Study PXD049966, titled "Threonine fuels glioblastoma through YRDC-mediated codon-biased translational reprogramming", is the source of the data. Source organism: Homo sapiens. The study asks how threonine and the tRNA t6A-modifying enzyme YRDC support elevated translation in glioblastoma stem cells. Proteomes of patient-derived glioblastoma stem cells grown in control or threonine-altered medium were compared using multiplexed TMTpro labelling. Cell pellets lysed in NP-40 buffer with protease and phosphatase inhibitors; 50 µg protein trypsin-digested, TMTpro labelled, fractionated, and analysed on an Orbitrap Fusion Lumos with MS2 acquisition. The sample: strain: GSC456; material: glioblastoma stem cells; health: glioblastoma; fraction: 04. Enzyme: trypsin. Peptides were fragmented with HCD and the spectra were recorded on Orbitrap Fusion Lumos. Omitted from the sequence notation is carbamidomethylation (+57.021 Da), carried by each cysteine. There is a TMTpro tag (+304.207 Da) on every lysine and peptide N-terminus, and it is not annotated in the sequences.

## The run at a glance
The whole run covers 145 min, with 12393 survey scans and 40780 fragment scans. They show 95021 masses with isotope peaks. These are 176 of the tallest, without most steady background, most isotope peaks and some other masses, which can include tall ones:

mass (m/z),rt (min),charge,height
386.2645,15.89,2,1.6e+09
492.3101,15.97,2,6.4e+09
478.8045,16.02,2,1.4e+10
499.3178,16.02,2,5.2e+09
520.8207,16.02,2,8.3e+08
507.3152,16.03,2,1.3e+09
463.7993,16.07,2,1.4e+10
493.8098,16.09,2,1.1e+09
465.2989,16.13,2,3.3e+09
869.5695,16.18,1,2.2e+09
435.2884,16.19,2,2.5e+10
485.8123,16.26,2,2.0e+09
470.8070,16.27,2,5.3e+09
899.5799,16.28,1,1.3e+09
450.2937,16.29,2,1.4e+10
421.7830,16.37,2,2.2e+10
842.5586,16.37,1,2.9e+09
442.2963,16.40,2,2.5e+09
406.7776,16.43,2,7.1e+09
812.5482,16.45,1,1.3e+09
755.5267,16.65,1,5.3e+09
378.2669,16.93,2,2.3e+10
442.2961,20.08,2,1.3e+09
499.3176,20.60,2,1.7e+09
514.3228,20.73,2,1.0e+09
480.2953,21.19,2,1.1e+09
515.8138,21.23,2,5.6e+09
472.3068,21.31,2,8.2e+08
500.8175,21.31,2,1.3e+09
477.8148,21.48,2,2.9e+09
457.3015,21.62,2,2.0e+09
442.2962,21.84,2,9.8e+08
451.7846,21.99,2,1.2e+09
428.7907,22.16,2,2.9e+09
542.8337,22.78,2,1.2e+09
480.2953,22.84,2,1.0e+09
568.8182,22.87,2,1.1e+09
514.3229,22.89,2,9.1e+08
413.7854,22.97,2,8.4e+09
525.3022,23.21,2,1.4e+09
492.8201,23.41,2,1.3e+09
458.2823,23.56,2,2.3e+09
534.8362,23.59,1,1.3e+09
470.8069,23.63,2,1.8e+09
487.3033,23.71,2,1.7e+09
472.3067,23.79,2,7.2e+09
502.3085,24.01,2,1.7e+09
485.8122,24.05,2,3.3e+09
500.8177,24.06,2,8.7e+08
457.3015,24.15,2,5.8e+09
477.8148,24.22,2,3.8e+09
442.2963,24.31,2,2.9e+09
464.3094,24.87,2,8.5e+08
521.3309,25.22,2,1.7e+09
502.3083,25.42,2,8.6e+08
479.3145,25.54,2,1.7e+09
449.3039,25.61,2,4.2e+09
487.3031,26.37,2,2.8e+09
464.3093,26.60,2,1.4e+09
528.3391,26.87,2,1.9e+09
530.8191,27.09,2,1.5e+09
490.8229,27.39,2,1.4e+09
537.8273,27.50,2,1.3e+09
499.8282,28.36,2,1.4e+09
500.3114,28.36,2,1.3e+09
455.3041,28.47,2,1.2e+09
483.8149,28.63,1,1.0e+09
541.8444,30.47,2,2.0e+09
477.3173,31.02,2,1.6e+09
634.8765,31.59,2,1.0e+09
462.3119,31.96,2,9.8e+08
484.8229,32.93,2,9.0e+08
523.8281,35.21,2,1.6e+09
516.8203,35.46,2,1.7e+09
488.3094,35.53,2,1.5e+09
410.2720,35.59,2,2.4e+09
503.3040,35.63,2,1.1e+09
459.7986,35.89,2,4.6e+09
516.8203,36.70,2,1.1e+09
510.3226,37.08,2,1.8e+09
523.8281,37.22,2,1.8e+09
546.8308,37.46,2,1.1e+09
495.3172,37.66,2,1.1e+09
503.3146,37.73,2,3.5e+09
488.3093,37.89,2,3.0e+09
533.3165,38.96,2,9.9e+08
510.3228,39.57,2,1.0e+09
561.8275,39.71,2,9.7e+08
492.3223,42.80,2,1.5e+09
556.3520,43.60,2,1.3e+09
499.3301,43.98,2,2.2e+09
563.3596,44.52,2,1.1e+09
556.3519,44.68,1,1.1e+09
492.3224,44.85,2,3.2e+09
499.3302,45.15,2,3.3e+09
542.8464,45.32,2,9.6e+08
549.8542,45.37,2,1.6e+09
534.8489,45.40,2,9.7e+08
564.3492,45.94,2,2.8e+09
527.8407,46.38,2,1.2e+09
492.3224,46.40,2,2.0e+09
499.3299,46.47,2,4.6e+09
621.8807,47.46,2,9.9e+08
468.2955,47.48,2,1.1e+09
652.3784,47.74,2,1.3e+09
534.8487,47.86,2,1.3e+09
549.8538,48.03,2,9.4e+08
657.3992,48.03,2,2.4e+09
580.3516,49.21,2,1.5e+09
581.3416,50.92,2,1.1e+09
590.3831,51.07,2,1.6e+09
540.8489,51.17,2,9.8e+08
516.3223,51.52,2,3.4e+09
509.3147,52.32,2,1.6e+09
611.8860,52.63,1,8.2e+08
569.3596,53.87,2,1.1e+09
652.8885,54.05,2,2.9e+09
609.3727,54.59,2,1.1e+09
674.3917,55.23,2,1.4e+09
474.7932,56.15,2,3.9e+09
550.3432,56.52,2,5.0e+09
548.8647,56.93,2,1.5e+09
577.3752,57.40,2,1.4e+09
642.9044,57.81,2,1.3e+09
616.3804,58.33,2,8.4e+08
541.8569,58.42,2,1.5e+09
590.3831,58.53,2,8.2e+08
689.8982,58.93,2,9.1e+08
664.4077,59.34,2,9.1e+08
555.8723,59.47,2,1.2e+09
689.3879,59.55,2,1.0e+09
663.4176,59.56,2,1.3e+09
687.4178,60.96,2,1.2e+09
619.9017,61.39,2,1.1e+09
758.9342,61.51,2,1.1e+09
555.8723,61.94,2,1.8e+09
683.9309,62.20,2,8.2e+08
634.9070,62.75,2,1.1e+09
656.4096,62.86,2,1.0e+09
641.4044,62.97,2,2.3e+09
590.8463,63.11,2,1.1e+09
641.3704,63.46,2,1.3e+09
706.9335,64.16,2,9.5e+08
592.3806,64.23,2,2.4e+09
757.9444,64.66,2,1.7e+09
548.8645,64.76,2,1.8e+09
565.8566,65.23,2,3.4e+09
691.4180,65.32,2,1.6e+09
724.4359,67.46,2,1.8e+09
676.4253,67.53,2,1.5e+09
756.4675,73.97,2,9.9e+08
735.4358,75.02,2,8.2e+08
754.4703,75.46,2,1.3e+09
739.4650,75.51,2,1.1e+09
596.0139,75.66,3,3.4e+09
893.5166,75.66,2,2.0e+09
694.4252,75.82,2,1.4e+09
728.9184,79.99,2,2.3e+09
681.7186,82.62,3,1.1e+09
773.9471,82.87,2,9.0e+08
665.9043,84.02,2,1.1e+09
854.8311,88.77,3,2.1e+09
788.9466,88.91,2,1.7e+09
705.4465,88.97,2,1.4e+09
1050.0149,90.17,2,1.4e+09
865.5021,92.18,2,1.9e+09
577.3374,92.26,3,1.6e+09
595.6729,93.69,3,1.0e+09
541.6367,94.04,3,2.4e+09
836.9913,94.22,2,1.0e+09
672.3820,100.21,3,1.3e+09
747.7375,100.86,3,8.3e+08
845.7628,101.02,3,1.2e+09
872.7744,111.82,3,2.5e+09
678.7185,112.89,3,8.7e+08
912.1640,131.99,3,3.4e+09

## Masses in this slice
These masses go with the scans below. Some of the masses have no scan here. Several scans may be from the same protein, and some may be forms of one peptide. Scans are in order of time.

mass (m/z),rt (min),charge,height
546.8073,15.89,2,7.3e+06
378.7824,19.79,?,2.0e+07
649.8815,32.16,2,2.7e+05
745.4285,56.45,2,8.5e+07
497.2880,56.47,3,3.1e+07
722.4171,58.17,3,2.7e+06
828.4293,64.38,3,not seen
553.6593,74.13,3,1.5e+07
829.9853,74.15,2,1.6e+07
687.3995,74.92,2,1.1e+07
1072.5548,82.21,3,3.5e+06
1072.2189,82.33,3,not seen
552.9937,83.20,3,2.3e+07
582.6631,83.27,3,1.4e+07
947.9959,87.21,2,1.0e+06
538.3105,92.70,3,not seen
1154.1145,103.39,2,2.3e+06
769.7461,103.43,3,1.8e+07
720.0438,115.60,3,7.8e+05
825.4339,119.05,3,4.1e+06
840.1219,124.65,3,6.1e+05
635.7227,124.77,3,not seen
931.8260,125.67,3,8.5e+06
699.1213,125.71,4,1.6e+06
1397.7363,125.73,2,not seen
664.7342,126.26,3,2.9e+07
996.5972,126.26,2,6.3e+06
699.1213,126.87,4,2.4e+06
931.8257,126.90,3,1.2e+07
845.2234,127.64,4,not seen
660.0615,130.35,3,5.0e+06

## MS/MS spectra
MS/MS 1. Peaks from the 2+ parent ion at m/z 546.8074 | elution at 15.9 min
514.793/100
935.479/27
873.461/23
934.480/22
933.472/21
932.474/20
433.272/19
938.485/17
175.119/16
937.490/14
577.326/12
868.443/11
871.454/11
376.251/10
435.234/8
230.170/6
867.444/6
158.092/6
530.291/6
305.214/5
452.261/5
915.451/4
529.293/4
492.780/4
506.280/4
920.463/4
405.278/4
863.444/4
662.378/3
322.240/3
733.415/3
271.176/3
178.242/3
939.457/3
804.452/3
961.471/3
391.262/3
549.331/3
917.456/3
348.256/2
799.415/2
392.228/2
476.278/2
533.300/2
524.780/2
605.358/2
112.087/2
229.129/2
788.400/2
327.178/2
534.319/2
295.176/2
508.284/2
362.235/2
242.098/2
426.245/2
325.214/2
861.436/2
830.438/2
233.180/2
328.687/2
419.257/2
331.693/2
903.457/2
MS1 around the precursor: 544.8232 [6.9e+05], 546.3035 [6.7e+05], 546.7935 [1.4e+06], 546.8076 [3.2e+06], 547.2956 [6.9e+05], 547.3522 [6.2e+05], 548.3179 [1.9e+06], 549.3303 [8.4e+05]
Peaks accounted for: {"y1 +R": 175.119, "b1 +G": 362.235, "b4 +SGA": 577.326, "b6 +VG": 733.415, "b7 +A": 804.452, "y1-NH3": 158.092, "a4": 549.331, "imm. R-NH3": 112.087, "whole tag": 305.214}
Peptide matches:
- GSGAVGAGGR (probable)

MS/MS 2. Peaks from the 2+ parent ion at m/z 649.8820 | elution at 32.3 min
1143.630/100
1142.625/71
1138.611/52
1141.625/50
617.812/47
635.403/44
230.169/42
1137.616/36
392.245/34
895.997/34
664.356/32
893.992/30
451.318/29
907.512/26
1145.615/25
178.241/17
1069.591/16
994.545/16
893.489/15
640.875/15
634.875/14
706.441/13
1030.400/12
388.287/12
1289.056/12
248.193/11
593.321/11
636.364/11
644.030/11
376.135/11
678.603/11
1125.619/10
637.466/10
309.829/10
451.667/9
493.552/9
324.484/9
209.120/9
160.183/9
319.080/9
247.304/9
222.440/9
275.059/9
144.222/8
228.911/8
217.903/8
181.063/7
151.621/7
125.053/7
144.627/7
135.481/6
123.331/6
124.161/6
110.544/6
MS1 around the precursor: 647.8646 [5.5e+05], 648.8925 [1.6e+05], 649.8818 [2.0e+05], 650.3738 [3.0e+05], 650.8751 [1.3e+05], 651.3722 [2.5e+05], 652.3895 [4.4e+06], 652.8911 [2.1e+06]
Peaks accounted for: -
Peptide matches: unidentified

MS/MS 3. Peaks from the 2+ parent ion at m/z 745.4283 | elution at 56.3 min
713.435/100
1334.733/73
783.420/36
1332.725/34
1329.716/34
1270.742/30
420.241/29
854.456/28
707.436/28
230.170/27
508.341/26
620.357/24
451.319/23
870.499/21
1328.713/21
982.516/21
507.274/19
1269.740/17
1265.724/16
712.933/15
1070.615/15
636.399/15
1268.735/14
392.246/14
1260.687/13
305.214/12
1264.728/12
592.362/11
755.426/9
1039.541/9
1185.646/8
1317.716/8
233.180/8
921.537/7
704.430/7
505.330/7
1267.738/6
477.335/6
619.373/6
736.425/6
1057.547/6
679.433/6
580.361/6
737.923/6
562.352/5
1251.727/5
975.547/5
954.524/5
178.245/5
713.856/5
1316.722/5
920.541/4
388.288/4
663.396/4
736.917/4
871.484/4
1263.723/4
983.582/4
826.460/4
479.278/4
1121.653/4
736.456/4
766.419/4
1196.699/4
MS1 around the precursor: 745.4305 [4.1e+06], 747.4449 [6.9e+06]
Peaks accounted for: {"y1 +K": 451.319, "y2 +G": 508.341, "y3 +Q": 636.399, "y4 +A": 707.436, "y5 +Y": 870.499, "y6 +L": 983.582, "y7 +S": 1070.615, "b1 +D": 420.241, "b2 +S": 507.274, "b3 +L": 620.357, "b4 +Y": 783.420, "b5 +A": 854.456, "b6 +Q": 982.516, "b7 +G": 1039.541, "y3-NH3": 619.373, "a1": 392.246, "a2": 479.278, "a3": 592.362, "a4": 755.426, "a5": 826.460, "a6": 954.524, "precursor-H2O++": 736.425, "precursor-NH3++": 736.917, "whole tag": 305.214}
Peptide matches:
- DSLYAQGK (secure)

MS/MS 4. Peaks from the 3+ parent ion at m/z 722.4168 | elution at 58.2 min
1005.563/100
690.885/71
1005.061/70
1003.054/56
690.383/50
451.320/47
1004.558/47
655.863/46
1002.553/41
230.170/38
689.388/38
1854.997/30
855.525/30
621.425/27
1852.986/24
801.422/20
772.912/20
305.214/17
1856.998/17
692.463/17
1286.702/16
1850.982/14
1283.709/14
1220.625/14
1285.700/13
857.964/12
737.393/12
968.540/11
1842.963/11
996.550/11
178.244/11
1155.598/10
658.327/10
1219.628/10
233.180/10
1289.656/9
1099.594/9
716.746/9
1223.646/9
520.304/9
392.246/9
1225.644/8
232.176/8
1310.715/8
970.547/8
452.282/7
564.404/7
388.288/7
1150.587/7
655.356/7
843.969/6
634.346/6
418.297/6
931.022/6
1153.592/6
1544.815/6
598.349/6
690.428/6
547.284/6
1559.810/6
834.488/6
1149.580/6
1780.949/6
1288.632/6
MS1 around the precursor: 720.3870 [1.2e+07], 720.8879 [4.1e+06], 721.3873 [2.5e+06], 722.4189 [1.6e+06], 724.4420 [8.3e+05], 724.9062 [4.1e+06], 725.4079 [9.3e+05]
Peaks accounted for: {"y1 +K": 451.320, "y2 +L": 564.404, "y3 +G": 621.425, "y4 +A": 692.463, "y5 +Y": 855.525, "y6 +D": 970.547, "y7 +E": 1099.594, "b1 +S": 392.246, "b2 +Q": 520.304, "b3 +N": 634.346, "b5++ +KE": 598.349, "b6 +D": 1310.715, "b6++": 655.863, "b7++ +Y": 737.393, "b8 +A": 1544.815, "b8++": 772.912, "b9++ +G": 801.422, "b10++ +L": 857.964, "precursor-NH3+++": 716.746, "whole tag": 305.214}
Peptide matches:
- SQNKEDYAGLK (secure)

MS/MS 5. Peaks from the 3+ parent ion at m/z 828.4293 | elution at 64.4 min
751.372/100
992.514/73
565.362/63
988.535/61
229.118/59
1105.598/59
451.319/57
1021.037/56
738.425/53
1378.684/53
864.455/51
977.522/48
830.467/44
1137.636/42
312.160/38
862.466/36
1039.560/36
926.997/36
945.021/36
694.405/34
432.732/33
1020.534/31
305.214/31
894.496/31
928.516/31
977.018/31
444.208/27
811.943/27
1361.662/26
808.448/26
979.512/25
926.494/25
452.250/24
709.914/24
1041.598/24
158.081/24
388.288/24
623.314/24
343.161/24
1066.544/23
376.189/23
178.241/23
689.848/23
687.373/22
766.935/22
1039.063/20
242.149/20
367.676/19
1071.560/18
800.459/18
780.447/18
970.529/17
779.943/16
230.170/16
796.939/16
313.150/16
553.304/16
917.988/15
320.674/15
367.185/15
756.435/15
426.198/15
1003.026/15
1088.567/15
Peaks accounted for: {"y1 +K": 451.319, "y2 +N": 565.362, "y3 +E": 694.405, "y4 +N": 808.448, "y6 +GN": 979.512, "y7 +S": 1066.544, "y10 +PTN": 1378.684, "y10++": 689.848, "b1 +M(+15.99)": 452.250, "b3 +NG": 623.314, "b4 +Q": 751.372, "b5 +L": 864.455, "b6 +Q": 992.514, "b7 +L": 1105.598, "y10-NH3": 1361.662, "b4-CH4SO": 687.373, "b5-CH4SO": 800.459, "b6-CH4SO": 928.516, "b7-CH4SO": 1041.598, "b7-NH3": 1088.567, "internal PTN": 313.150, "whole tag": 305.214}
Peptide matches:
- M(+15.99)NGQLQLPTNSGNNENK (secure)

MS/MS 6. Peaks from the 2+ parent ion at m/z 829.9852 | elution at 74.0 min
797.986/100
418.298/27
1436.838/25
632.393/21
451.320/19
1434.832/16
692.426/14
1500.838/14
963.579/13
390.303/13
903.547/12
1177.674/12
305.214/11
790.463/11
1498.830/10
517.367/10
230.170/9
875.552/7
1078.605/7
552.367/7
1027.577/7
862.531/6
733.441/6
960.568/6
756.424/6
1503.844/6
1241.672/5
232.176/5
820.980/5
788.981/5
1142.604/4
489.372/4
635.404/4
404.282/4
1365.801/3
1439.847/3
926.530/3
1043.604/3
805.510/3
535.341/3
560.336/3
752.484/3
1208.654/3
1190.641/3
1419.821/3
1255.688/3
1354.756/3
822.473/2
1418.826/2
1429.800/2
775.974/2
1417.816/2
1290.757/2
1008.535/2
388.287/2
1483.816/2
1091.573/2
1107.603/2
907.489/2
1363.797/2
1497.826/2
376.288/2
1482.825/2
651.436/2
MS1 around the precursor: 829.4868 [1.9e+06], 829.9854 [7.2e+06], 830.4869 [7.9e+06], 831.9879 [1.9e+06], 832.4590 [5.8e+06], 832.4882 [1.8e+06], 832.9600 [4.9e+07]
Peaks accounted for: {"y1 +K": 451.320, "y3 +TV": 651.436, "y4 +T": 752.484, "y8": 1255.688, "b1 +V": 404.282, "b5": 907.489, "b6 +T": 1008.535, "b8 +TV": 1208.654, "b7-H2O": 1091.573, "b8-H2O": 1190.641, "a1": 376.288, "precursor-H2O++": 820.980, "whole tag": 305.214}
Peptide matches:
- VTECLTTVK (probable)

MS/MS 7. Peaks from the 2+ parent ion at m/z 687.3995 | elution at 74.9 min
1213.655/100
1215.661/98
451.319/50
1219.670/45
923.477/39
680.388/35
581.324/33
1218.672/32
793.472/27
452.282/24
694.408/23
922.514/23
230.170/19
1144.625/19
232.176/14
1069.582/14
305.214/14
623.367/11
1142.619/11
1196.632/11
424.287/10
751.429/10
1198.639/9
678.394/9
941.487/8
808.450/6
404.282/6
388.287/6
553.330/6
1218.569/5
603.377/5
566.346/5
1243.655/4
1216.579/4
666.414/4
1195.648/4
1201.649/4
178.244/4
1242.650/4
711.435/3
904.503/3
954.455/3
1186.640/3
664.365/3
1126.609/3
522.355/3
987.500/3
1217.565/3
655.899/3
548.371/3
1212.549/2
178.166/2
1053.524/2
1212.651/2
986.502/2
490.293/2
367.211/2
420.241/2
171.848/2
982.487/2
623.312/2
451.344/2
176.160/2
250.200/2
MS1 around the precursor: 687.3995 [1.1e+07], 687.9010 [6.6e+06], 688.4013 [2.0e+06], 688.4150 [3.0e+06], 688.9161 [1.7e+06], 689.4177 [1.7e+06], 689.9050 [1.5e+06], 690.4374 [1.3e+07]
Peaks accounted for: {"y1 +K": 451.319, "y2 +D": 566.346, "y3 +G": 623.367, "y4 +G": 680.388, "y5 +L": 793.472, "y6 +E": 922.514, "b1 +F": 452.282, "b2 +E": 581.324, "b3 +L": 694.408, "b4 +G": 751.429, "b5 +G": 808.450, "b6 +D": 923.477, "y6-H2O": 904.503, "a1": 424.287, "a2": 553.330, "a3": 666.414, "precursor-H2O++": 678.394, "whole tag": 305.214}
Peptide matches:
- FELGGDK (secure)

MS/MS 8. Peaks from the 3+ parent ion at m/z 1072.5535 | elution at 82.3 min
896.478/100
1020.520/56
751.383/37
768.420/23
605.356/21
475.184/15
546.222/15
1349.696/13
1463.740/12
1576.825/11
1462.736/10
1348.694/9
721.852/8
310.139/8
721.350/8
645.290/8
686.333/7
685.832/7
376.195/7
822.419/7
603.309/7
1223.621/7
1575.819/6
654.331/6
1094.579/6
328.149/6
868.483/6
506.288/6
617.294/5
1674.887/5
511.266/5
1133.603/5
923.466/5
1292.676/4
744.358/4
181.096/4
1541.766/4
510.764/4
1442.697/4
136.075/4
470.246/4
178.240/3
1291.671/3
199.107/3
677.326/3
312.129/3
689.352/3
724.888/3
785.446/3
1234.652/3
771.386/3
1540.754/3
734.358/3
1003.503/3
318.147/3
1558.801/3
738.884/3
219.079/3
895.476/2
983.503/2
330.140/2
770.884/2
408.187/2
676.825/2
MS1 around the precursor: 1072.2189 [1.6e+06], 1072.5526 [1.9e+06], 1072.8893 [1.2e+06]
Peaks accounted for: {"y4": 470.246, "y6 +PS": 654.331, "y7 +P": 751.383, "y7++": 376.195, "y8 +A": 822.419, "y9 +T": 923.466, "y10 +P": 1020.520, "y10++": 510.764, "y11 +I": 1133.603, "y12 +T": 1234.652, "y13 +G": 1291.671, "y14 +G": 1348.694, "y15 +N": 1462.736, "y16 +L": 1575.819, "y17 +V": 1674.887, "b2 +SN": 506.288, "b3 +V": 605.356, "b4 +Y": 768.420, "b5 +Q": 896.478, "b7 +PT": 1094.579, "b8 +E": 1223.621, "b11 +M(+15.99)AV": 1540.754, "y7-NH3": 734.358, "y10-NH3": 1003.503, "y16-NH3": 1558.801, "a5": 868.483, "internal PT-H2O": 181.096, "internal PT": 199.107, "internal M(+15.99)A": 219.079, "internal PTE-H2O": 310.139, "internal M(+15.99)AV": 318.147, "internal PTE": 328.149, "internal NGGT": 330.140, "internal PTEM(+15.99)": 475.184, "internal PTEM(+15.99)A": 546.222, "internal PTEM(+15.99)AV": 645.290, "imm. Y": 136.075, "y10++ iso1": 511.266, "y13 iso1": 1292.676, "y14 iso1": 1349.696, "y15 iso1": 1463.740, "b11 iso1": 1541.766, "y16 iso1": 1576.825}
Peptide matches:
- SNVYQPTEM(+15.99)AVVLNGGTIPTAPPSHTGR picked at isotope +1 (secure)

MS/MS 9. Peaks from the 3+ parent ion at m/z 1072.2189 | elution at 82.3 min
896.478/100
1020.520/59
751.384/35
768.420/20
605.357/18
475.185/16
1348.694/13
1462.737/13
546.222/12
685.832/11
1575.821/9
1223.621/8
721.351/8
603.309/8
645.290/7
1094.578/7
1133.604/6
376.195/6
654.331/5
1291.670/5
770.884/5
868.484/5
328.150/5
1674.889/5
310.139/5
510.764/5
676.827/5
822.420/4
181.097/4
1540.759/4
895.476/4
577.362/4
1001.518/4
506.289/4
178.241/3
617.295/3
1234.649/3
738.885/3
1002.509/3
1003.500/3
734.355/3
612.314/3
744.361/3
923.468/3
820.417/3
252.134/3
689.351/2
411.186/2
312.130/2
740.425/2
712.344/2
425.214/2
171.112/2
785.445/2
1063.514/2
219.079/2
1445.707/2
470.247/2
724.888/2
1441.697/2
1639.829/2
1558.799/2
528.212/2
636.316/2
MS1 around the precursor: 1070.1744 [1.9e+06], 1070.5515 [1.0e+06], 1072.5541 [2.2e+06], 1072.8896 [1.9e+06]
Peaks accounted for: {"y4": 470.247, "y6 +PS": 654.331, "y7 +P": 751.384, "y7++": 376.195, "y8 +A": 822.420, "y9 +T": 923.468, "y10 +P": 1020.520, "y10++": 510.764, "y11 +I": 1133.604, "y12 +T": 1234.649, "y13 +G": 1291.670, "y14 +G": 1348.694, "y15 +N": 1462.737, "y16 +L": 1575.821, "y17 +V": 1674.889, "b2 +SN": 506.289, "b3 +V": 605.357, "b4 +Y": 768.420, "b5 +Q": 896.478, "b7 +PT": 1094.578, "b8 +E": 1223.621, "b10 +M(+15.99)A": 1441.697, "b11 +V": 1540.759, "b12 +V": 1639.829, "y6-H2O": 636.316, "y7-NH3": 734.355, "y10-H2O": 1002.509, "y10-NH3": 1003.500, "y15-NH3": 1445.707, "y16-NH3": 1558.799, "a3": 577.362, "a4": 740.425, "a5": 868.484, "internal AV": 171.112, "internal M(+15.99)A": 219.079, "internal PTE-H2O": 310.139, "internal PTE": 328.150, "internal PTEM(+15.99)": 475.185, "internal PTEM(+15.99)A": 546.222, "internal PTEM(+15.99)AV": 645.290}
Peptide matches:
- SNVYQPTEM(+15.99)AVVLNGGTIPTAPPSHTGR (secure)

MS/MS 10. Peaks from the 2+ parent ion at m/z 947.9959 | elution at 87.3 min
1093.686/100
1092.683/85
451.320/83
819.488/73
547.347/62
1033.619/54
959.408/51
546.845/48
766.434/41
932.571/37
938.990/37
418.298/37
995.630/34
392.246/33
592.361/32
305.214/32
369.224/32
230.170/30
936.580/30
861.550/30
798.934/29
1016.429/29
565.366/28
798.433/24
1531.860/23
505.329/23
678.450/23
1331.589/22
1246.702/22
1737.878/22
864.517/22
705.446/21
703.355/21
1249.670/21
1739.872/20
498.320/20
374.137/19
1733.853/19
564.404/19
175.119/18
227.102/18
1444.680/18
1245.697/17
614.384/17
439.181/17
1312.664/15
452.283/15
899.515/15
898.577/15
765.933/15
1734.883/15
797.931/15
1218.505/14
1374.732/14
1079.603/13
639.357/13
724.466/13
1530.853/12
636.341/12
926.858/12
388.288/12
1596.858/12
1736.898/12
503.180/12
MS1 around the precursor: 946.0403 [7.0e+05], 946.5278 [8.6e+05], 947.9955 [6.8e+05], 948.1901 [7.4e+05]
Peaks accounted for: -
Peptide matches: not identified
Part of the spectrum fits: LSSLNLTPDPEM(+15.99)EPPPKPPR, charge 3, m/z 947.19; its peaks: y1 175.119, y3 369.224, b2 505.329, b3 592.361, b4 705.446, b5 819.488, y5 898.577, b6 932.571, y6 995.630, b7 1033.619, y7 1092.683, b9 1245.697

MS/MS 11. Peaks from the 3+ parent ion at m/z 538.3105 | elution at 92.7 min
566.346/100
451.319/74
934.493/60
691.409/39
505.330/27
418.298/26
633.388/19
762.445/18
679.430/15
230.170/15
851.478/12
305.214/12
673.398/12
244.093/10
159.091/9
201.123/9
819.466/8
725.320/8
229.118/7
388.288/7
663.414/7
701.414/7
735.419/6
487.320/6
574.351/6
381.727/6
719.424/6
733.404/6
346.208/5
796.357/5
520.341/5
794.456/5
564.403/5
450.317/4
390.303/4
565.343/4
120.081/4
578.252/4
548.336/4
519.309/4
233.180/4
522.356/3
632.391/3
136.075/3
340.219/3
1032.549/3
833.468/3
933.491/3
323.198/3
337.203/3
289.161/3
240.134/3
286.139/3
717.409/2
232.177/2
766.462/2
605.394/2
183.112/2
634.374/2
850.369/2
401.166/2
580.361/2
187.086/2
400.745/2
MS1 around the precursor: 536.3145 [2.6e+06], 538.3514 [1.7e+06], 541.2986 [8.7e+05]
Peaks accounted for: {"y1 +K": 451.319, "y2 +D": 566.346, "y3 +L": 679.430, "y3++": 340.219, "y4 +D": 794.456, "y5 +G": 851.478, "b1 +I": 418.298, "b2 +S": 505.330, "b3 +W": 691.409, "b4 +A": 762.445, "b5 +G": 819.466, "b6 +D": 934.493, "y2-H2O": 548.336, "y5-H2O": 833.468, "b2-H2O": 487.320, "b3-H2O": 673.398, "a1": 390.303, "a3": 663.414, "internal DL-CO": 201.123, "internal DL": 229.118, "internal AGD": 244.093, "internal GDL": 286.139, "internal GDLD": 401.166, "imm. W": 159.091, "whole tag": 305.214}
Peptide matches:
- ISWAGDLDK (secure)

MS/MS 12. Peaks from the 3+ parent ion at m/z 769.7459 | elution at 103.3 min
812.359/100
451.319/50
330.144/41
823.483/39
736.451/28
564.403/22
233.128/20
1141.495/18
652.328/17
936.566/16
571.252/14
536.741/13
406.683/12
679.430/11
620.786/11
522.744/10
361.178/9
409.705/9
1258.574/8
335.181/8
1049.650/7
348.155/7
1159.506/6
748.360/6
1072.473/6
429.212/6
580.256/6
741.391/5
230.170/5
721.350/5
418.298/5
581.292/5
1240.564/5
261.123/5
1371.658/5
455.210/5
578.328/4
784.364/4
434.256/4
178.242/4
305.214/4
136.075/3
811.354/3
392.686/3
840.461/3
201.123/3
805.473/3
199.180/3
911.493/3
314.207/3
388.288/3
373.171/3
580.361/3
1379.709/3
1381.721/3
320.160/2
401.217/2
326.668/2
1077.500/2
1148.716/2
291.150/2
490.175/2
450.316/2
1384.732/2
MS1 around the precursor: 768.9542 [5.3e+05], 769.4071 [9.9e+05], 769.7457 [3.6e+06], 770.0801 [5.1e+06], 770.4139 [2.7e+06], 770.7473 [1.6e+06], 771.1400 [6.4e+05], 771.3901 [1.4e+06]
Peaks accounted for: {"y1 +K": 451.319, "y2 +I": 564.403, "y3 +D": 679.430, "y4 +G": 736.451, "y5 +S": 823.483, "y6 +I": 936.566, "y7 +L": 1049.650, "y8 +V": 1148.716, "b1 +E": 434.256, "b2 +M(+15.99)": 581.292, "b3 +A": 652.328, "b4 +C": 812.359, "b6 +PY": 1072.473, "b7 +S": 1159.506, "b8 +V": 1258.574, "b9 +L": 1371.658, "y5-H2O": 805.473, "b4-CH4SO": 748.360, "b7-H2O": 1141.495, "b8-H2O": 1240.564, "a4": 784.364, "internal IS": 201.123, "internal PY-CO": 233.128, "internal PY": 261.123, "internal LIS": 314.207, "internal PYS-H2O": 330.144, "internal PYS": 348.155, "internal ISGD": 373.171, "imm. Y": 136.075, "whole tag": 305.214}
Peptide matches:
- EM(+15.99)ACPYSVLISGDIK (secure)

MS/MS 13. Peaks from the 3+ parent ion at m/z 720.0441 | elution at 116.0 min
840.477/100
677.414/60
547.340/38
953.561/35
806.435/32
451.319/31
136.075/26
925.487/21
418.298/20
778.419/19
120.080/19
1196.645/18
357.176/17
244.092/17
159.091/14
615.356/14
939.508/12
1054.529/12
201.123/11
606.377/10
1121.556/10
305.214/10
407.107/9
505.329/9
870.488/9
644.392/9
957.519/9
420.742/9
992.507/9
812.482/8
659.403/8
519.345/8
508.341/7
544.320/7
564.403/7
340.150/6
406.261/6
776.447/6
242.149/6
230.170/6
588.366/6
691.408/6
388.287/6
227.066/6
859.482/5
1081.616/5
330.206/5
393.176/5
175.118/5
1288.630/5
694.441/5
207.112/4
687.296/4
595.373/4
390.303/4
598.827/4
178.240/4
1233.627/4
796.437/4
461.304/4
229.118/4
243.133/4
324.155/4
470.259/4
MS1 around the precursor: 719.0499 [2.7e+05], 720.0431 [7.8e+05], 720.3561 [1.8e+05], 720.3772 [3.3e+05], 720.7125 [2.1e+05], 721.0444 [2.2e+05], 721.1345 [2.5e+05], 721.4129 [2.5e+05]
Peaks accounted for: {"y1 +R": 175.118, "y4 +QQL": 544.320, "y5 +A": 615.356, "y6 +Y": 778.419, "y7 +F": 925.487, "y8 +E": 1054.529, "y10 +SF": 1288.630, "b1 +I": 418.298, "b2 +E": 547.340, "b3 +P": 644.392, "b5 +PE": 870.488, "b6 +S": 957.519, "b8 +FE": 1233.627, "b6-H2O": 939.508, "a1": 390.303, "a2": 519.345, "internal EPP": 324.155, "internal PPESFE": 687.296, "imm. F": 120.080, "imm. Y": 136.075, "whole tag": 305.214}
Peptide matches:
- IEPPESFEFYAQQLR (secure)

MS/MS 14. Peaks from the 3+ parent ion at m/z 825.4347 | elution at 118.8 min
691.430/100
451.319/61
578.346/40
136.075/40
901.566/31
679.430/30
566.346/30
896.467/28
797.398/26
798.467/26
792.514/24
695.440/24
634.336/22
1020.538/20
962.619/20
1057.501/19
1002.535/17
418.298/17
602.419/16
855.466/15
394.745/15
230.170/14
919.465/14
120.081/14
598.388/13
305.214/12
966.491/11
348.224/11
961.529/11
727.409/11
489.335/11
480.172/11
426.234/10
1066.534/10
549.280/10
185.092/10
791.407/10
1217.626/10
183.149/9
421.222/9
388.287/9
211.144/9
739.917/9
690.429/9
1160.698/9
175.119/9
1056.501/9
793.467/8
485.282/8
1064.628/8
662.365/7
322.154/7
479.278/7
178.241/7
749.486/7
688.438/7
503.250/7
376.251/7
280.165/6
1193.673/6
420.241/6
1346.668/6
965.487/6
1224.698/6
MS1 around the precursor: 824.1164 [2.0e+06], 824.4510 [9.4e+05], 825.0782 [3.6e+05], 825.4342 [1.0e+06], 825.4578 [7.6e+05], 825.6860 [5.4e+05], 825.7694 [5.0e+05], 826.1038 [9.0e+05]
Peaks accounted for: {"y1 +R": 175.119, "y2 +M(+15.99)": 322.154, "y3 +V": 421.222, "y4 +Q": 549.280, "y5 +L": 662.365, "y6 +E": 791.407, "y7 +Q": 919.465, "y8 +F": 1066.534, "b2 +SS": 479.278, "b3 +V": 578.346, "b4 +L": 691.430, "b6 +PL": 901.566, "b7 +Y": 1064.628, "b8 +E": 1193.673, "y4-CH4SO": 485.282, "y6-CH4SO": 727.409, "y7-CH4SO": 855.466, "y8-CH4SO": 1002.535, "y10-CH4SO": 1217.626, "y11-CH4SO": 1346.668, "internal PLYE": 503.250, "imm. F": 120.081, "imm. Y": 136.075, "whole tag": 305.214}
Peptide matches:
- SSVLPLYENTFQELQVM(+15.99)R (secure)

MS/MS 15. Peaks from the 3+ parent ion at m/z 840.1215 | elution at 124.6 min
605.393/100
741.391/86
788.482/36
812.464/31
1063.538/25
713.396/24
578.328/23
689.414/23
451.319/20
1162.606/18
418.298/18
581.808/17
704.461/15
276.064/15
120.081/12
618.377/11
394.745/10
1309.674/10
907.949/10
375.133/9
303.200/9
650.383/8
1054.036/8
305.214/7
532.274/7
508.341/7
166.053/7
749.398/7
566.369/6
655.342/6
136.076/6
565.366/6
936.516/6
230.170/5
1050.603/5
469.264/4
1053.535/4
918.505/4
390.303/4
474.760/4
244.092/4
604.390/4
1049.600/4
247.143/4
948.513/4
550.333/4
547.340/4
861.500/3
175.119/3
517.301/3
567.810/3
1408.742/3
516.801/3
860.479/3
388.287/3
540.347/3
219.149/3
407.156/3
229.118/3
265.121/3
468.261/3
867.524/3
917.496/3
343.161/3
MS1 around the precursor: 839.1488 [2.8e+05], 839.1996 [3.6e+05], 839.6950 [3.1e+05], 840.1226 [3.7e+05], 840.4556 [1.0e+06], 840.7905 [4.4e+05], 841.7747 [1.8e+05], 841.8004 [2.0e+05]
Peaks accounted for: {"y1 +K": 451.319, "y2 +G": 508.341, "y3 +P": 605.393, "y3++": 303.200, "y4 +V": 704.461, "y5 +Y": 867.524, "b2 +EL": 547.340, "b3 +A": 618.377, "b4 +A": 689.414, "b5 +V": 788.482, "b6 +C": 948.513, "b7 +D": 1063.538, "b8 +V": 1162.606, "b9 +F": 1309.674, "b10 +V": 1408.742, "internal VF-CO": 219.149, "internal VE": 229.118, "internal EN": 244.092, "internal VF": 247.143, "internal CD": 276.064, "internal VEN": 343.161, "internal VCD": 375.133, "internal ENY": 407.156, "imm. F": 120.081, "imm. Y": 136.076, "whole tag": 305.214}
Peptide matches:
- ELAAVCDVFVENYVPGK (probable)

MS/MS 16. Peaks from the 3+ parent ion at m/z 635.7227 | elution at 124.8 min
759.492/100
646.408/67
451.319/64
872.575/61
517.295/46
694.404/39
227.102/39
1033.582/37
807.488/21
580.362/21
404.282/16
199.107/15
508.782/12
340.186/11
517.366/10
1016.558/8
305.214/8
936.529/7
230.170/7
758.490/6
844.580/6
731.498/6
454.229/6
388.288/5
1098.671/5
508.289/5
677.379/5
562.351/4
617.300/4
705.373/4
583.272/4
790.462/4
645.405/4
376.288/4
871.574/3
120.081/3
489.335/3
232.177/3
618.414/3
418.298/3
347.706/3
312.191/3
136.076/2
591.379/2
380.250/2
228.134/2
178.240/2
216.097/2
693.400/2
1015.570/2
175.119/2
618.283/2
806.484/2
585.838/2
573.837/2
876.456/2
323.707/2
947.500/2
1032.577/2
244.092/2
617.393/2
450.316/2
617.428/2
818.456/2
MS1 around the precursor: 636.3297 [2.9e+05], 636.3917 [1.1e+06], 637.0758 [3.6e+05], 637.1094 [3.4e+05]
Peaks accounted for: {"y1 +K": 451.319, "y2 +E": 580.362, "y3 +N": 694.404, "y3++": 347.706, "y4 +L": 807.488, "y5 +E": 936.529, "y6 +P": 1033.582, "y6++": 517.295, "y7++ +I": 573.837, "b1 +V": 404.282, "b2 +L": 517.366, "b3 +E": 646.408, "b4 +L": 759.492, "b5 +I": 872.575, "b7 +PE": 1098.671, "y2-H2O": 562.351, "y3-NH3": 677.379, "y4-NH3": 790.462, "y6-H2O": 1015.570, "y6-NH3": 1016.558, "y6-H2O++": 508.289, "y6-NH3++": 508.782, "a1": 376.288, "a3": 618.414, "a4": 731.498, "a5": 844.580, "internal PE-CO": 199.107, "internal NE-CO": 216.097, "internal PE": 227.102, "internal LN": 228.134, "internal NE": 244.092, "internal IPE": 340.186, "internal PELN": 454.229, "internal PELNE": 583.272, "whole tag": 305.214}
Peptide matches:
- VLELIPELNEK (secure)

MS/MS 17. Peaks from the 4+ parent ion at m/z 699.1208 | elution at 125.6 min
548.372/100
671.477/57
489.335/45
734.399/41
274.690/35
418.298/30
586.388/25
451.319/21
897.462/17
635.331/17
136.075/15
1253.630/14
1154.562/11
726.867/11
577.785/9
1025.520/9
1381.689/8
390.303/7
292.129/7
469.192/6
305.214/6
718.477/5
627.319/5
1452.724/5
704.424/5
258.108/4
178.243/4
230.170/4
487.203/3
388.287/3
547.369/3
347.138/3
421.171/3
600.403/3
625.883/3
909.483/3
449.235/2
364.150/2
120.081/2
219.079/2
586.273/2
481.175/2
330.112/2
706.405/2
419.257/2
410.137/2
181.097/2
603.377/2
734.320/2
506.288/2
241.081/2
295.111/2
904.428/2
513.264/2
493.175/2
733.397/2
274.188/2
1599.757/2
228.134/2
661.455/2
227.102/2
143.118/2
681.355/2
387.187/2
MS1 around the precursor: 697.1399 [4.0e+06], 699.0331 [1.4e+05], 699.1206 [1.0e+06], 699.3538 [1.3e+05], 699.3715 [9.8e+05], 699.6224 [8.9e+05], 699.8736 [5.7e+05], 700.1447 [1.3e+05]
Peaks accounted for: {"y1 +K": 451.319, "y2 +P": 548.372, "y2++": 274.690, "y3 +I": 661.455, "y4 +G": 718.477, "b1 +N": 419.257, "b2 +S": 506.288, "b3 +E": 635.331, "b4 +V": 734.399, "b5 +Y": 897.462, "b6 +Q": 1025.520, "b7 +E": 1154.562, "b8 +V": 1253.630, "b9 +Q": 1381.689, "b10 +A": 1452.724, "b11 +M(+15.99)": 1599.757, "a4": 706.405, "internal AM(+15.99)": 219.079, "internal VQ": 228.134, "internal QE": 258.108, "internal YQ": 292.129, "internal M(+15.99)F": 295.111, "internal QAM(+15.99)": 347.138, "internal FDT": 364.150, "internal DTLG": 387.187, "internal M(+15.99)FD": 410.137, "internal YQE": 421.171, "internal AM(+15.99)FD": 481.175, "imm. F": 120.081, "imm. Y": 136.075, "whole tag": 305.214}
Peptide matches:
- NSEVYQEVQAM(+15.99)FDTLGIPK (secure)

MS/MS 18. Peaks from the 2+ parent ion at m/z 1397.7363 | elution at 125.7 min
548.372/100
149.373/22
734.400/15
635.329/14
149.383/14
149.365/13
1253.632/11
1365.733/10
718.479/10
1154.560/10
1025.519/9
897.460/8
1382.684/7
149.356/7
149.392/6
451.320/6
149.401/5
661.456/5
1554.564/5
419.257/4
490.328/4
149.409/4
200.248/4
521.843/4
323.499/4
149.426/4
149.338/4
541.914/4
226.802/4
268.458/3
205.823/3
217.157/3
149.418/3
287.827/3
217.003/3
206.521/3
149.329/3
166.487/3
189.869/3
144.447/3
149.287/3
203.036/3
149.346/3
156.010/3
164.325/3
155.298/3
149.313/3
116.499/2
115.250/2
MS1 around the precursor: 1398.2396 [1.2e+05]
Peaks accounted for: {"y1 +K": 451.320, "y2 +P": 548.372, "y3 +I": 661.456, "y4 +G": 718.479, "b1 +N": 419.257, "b3 +SE": 635.329, "b4 +V": 734.400, "b5 +Y": 897.460, "b6 +Q": 1025.519, "b7 +E": 1154.560, "b8 +V": 1253.632}
Peptide matches:
- NSEVYQEVQAM(+15.99)FDTLGIPK picked at isotope +1 (secure)

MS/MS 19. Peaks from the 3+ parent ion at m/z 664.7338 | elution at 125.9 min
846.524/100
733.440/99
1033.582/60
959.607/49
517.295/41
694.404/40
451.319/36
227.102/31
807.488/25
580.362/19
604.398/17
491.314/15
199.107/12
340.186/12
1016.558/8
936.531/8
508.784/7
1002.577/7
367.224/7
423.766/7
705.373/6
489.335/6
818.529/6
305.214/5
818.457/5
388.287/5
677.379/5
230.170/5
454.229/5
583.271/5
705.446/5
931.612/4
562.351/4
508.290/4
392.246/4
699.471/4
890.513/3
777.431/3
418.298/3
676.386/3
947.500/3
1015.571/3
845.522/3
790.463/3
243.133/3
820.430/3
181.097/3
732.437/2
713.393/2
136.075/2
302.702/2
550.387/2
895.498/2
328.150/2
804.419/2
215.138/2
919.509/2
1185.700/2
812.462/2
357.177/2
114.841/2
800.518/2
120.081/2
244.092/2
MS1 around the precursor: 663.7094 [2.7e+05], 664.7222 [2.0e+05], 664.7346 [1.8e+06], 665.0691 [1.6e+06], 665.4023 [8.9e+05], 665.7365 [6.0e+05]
Relative to scan 16, this peptide measures about 87.03 Da heavier. Shared peaks include scan 16's y1, y2, y3, y4, y5, y6 and y6++. Shifted by that mass: that scan's b1 to 491.314 (b2 here), b2 to 604.398 (b3 here), b3 to 733.440 (b4 here), b4 to 846.524 (b5 here), b5 to 959.607 (b6 here).
Peaks accounted for: {"y1 +K": 451.319, "y2 +E": 580.362, "y3 +N": 694.404, "y4 +L": 807.488, "y5 +E": 936.531, "y6 +P": 1033.582, "y6++": 517.295, "b1 +S": 392.246, "b2 +V": 491.314, "b3 +L": 604.398, "b4 +E": 733.440, "b5 +L": 846.524, "b6 +I": 959.607, "b8 +PE": 1185.700, "y2-H2O": 562.351, "y3-NH3": 677.379, "y4-NH3": 790.463, "y5-NH3": 919.509, "y6-H2O": 1015.571, "y6-NH3": 1016.558, "y6-H2O++": 508.290, "y6-NH3++": 508.784, "a4": 705.446, "a5": 818.529, "a6": 931.612, "internal PE-CO": 199.107, "internal LE-CO": 215.138, "internal PE": 227.102, "internal LE": 243.133, "internal NE": 244.092, "internal IPE": 340.186, "internal ELN": 357.177, "internal PELN": 454.229, "internal PELNE": 583.271, "whole tag": 305.214}
Peptide matches:
- SVLELIPELNEK (secure)

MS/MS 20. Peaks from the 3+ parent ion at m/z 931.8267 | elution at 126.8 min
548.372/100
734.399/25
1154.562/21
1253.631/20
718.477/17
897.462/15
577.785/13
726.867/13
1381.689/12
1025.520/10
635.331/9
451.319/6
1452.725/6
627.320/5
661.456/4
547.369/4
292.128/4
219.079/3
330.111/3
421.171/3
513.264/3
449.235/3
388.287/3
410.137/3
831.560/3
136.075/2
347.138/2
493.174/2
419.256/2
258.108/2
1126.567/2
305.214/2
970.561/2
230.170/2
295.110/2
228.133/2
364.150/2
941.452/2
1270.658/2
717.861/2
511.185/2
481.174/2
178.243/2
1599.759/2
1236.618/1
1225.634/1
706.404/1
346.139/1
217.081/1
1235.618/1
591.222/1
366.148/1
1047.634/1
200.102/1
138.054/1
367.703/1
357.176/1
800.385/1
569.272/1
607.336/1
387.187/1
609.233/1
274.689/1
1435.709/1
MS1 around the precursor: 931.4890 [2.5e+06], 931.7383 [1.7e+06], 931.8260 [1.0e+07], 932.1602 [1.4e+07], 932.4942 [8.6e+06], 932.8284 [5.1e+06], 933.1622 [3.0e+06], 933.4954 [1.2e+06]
Same neutral mass as scan 17, at another charge. Shared peaks include that scan's b9, b10, b11, y1, y2, y2++, y3 and y4.
Peaks accounted for: {"y1 +K": 451.319, "y2 +P": 548.372, "y2++": 274.689, "y3 +I": 661.456, "y4 +G": 718.477, "y5 +L": 831.560, "y7 +DT": 1047.634, "b1 +N": 419.256, "b3 +SE": 635.331, "b4 +V": 734.399, "b5 +Y": 897.462, "b6 +Q": 1025.520, "b7 +E": 1154.562, "b8 +V": 1253.631, "b9 +Q": 1381.689, "b10 +A": 1452.725, "b11 +M(+15.99)": 1599.759, "b8-H2O": 1235.618, "b10-NH3": 1435.709, "a3": 607.336, "a4": 706.404, "a7": 1126.567, "a8": 1225.634, "internal QA": 200.102, "internal SE": 217.081, "internal AM(+15.99)": 219.079, "internal VQ": 228.133, "internal QE": 258.108, "internal YQ": 292.128, "internal M(+15.99)F": 295.110, "internal FDT-H2O": 346.139, "internal QAM(+15.99)": 347.138, "internal QEV": 357.176, "internal FDT": 364.150, "internal AM(+15.99)F": 366.148, "internal DTLG": 387.187, "internal M(+15.99)FD": 410.137, "internal YQE": 421.171, "internal AM(+15.99)FD": 481.174, "internal M(+15.99)FDT": 511.185, "imm. Y": 136.075, "whole tag": 305.214, "b8-H2O iso1": 1236.618}
Peptide matches:
- NSEVYQEVQAM(+15.99)FDTLGIPK (secure)

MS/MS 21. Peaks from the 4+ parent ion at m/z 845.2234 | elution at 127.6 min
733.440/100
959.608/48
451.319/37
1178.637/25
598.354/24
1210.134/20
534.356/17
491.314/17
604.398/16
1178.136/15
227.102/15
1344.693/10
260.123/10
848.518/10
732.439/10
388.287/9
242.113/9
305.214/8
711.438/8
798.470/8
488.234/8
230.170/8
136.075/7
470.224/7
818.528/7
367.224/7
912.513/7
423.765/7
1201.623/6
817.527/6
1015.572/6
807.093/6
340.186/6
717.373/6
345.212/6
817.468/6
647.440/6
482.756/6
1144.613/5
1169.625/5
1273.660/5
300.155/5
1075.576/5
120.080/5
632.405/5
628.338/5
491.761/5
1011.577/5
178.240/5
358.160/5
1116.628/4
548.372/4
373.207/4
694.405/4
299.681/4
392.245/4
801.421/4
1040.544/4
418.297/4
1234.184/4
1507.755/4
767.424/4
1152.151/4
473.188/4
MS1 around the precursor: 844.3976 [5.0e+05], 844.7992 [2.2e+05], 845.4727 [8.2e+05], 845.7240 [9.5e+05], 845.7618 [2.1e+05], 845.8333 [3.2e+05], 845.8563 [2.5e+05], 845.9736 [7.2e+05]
Relative to scan 19, this peptide measures about 1385.68 Da heavier. Recurring here: scan 19's b1, b2, b3, b4, b6 and y1. Shifted by that mass, divided by the ion's charge: scan 19's y6++ to 1210.134 (y15++ here).
Peaks accounted for: {"y1 +K": 451.319, "y2 +M(+15.99)": 598.354, "y2++": 299.681, "y3 +L": 711.438, "y4 +S": 798.470, "y5 +N": 912.513, "y6 +Y": 1075.576, "y12++": 1040.544, "y15++ +PEL": 1210.134, "y15+++": 807.093, "b1 +S": 392.245, "b2 +V": 491.314, "b3 +L": 604.398, "b4 +E": 733.440, "b6 +LI": 959.608, "b14++": 1116.628, "b15++ +A": 1152.151, "y2-CH4SO": 534.356, "y3-CH4SO": 647.440, "y5-CH4SO": 848.518, "y6-CH4SO": 1011.577, "y15-CH4SO++": 1178.136, "y15-NH3++": 1201.623, "internal PE": 227.102, "internal IPE": 340.186, "internal PELNEK": 1015.572, "imm. Y": 136.075, "whole tag": 305.214, "y15-CH4SO++ iso1": 1178.637}
Peptide matches:
- SVLELIPELNEKEEAYNSLM(+15.99)K (secure)

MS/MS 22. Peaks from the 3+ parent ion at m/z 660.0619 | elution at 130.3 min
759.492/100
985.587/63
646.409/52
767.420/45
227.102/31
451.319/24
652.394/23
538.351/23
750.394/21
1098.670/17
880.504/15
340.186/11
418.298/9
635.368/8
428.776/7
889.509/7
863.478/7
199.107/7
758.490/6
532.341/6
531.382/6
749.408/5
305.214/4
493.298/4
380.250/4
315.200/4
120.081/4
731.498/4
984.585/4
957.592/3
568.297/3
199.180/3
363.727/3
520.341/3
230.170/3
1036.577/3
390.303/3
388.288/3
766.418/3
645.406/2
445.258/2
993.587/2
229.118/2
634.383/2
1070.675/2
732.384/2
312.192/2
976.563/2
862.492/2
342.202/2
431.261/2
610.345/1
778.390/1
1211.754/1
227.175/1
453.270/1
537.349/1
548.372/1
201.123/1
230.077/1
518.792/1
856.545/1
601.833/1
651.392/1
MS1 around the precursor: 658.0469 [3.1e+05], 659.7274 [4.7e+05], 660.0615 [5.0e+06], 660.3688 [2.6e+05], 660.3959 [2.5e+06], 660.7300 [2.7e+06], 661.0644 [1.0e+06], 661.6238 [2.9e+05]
Peaks accounted for: {"y1 +K": 451.319, "y2 +S": 538.351, "y3 +N": 652.394, "y4 +D": 767.420, "y5 +I": 880.504, "y6 +L": 993.587, "y8++ +PE": 610.345, "b1 +I": 418.298, "b2 +L": 531.382, "b3 +D": 646.409, "b4 +L": 759.492, "b5 +P": 856.545, "b6 +E": 985.587, "b7 +L": 1098.670, "b8 +I": 1211.754, "y2-H2O": 520.341, "y3-H2O": 634.383, "y3-NH3": 635.368, "y4-H2O": 749.408, "y4-NH3": 750.394, "y5-H2O": 862.492, "y5-NH3": 863.478, "y6-NH3": 976.563, "y8-NH3++": 601.833, "a1": 390.303, "a4": 731.498, "a6": 957.592, "a7": 1070.675, "internal PE-CO": 199.107, "internal LI-CO": 199.180, "internal LD-CO": 201.123, "internal PE": 227.102, "internal LI": 227.175, "internal LD": 229.118, "internal DN": 230.077, "internal LPE": 340.186, "internal LDL": 342.202, "internal LPEL": 453.270, "internal PELID": 568.297, "whole tag": 305.214}
Peptide matches:
- ILDLPELIDNSK (secure)

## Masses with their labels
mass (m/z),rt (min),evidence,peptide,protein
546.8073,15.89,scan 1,GSGAVGAGGR,FBF1
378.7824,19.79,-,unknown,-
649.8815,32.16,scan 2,unknown,-
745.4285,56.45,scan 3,DSLYAQGK,RPL36A
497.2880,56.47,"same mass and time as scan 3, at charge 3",DSLYAQGK,RPL36A
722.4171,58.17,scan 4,SQNKEDYAGLK,GSTO1
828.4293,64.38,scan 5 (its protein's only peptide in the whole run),M(+15.99)NGQLQLPTNSGNNENK,USP27X (rests on one peptide)
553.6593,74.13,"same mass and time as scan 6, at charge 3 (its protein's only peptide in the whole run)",VTECLTTVK,ERCC1 (rests on one peptide)
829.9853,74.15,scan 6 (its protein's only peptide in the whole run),VTECLTTVK,ERCC1 (rests on one peptide)
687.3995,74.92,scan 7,FELGGDK,RPL36A (or a close relative)
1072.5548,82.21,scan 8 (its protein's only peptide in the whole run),SNVYQPTEM(+15.99)AVVLNGGTIPTAPPSHTGR picked at isotope +1,GPRC5B (rests on one peptide)
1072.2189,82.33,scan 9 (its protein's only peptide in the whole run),SNVYQPTEM(+15.99)AVVLNGGTIPTAPPSHTGR,GPRC5B (rests on one peptide)
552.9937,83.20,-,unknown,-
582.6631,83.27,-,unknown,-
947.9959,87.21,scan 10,unknown,-
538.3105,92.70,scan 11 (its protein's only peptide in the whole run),ISWAGDLDK,MPZL1 (rests on one peptide)
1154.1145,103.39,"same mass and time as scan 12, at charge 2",EM(+15.99)ACPYSVLISGDIK,FAM98B
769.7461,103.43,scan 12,EM(+15.99)ACPYSVLISGDIK,FAM98B
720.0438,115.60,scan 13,IEPPESFEFYAQQLR,LRPPRC
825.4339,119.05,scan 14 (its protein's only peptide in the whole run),SSVLPLYENTFQELQVM(+15.99)R,ITPRID2 (rests on one peptide)
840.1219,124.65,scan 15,ELAAVCDVFVENYVPGK,SUGCT
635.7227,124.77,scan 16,VLELIPELNEK,LRPPRC
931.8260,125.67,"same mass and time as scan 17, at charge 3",NSEVYQEVQAM(+15.99)FDTLGIPK,FAM98B
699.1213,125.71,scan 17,NSEVYQEVQAM(+15.99)FDTLGIPK,FAM98B
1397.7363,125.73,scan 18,NSEVYQEVQAM(+15.99)FDTLGIPK picked at isotope +1,FAM98B
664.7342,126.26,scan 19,SVLELIPELNEK,LRPPRC
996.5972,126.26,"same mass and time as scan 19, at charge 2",SVLELIPELNEK,LRPPRC
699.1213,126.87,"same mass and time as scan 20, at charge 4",NSEVYQEVQAM(+15.99)FDTLGIPK,FAM98B
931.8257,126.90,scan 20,NSEVYQEVQAM(+15.99)FDTLGIPK,FAM98B
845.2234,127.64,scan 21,SVLELIPELNEKEEAYNSLM(+15.99)K,LRPPRC
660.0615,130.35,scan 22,ILDLPELIDNSK,SUGCT

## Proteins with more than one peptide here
- Scans 3 and 7: 2 peptides of Large ribosomal subunit protein eL42 (RPL36A, P83881). These scans cover residues 31-38 and 91-97 of its 106 residues. 1 of the peptides could also come from a close relative.
- Scans 12, 17, 18 and 20: 2 peptides of Protein FAM98B (FAM98B, Q52LJ0). These scans cover residues 90-104 and 143-161 of its 433 residues.
- Scans 13, 16, 19 and 21: 4 peptides of Leucine-rich PPR motif-containing protein, mitochondrial (LRPPRC, P42704). These scans cover residues 1306-1326 and 1373-1387 of its 1394 residues.
- Scans 15 and 22: 2 peptides of Succinyl-CoA:glutarate CoA-transferase (SUGCT, Q9HAC7). These scans cover residues 121-137 and 297-308 of its 438 residues.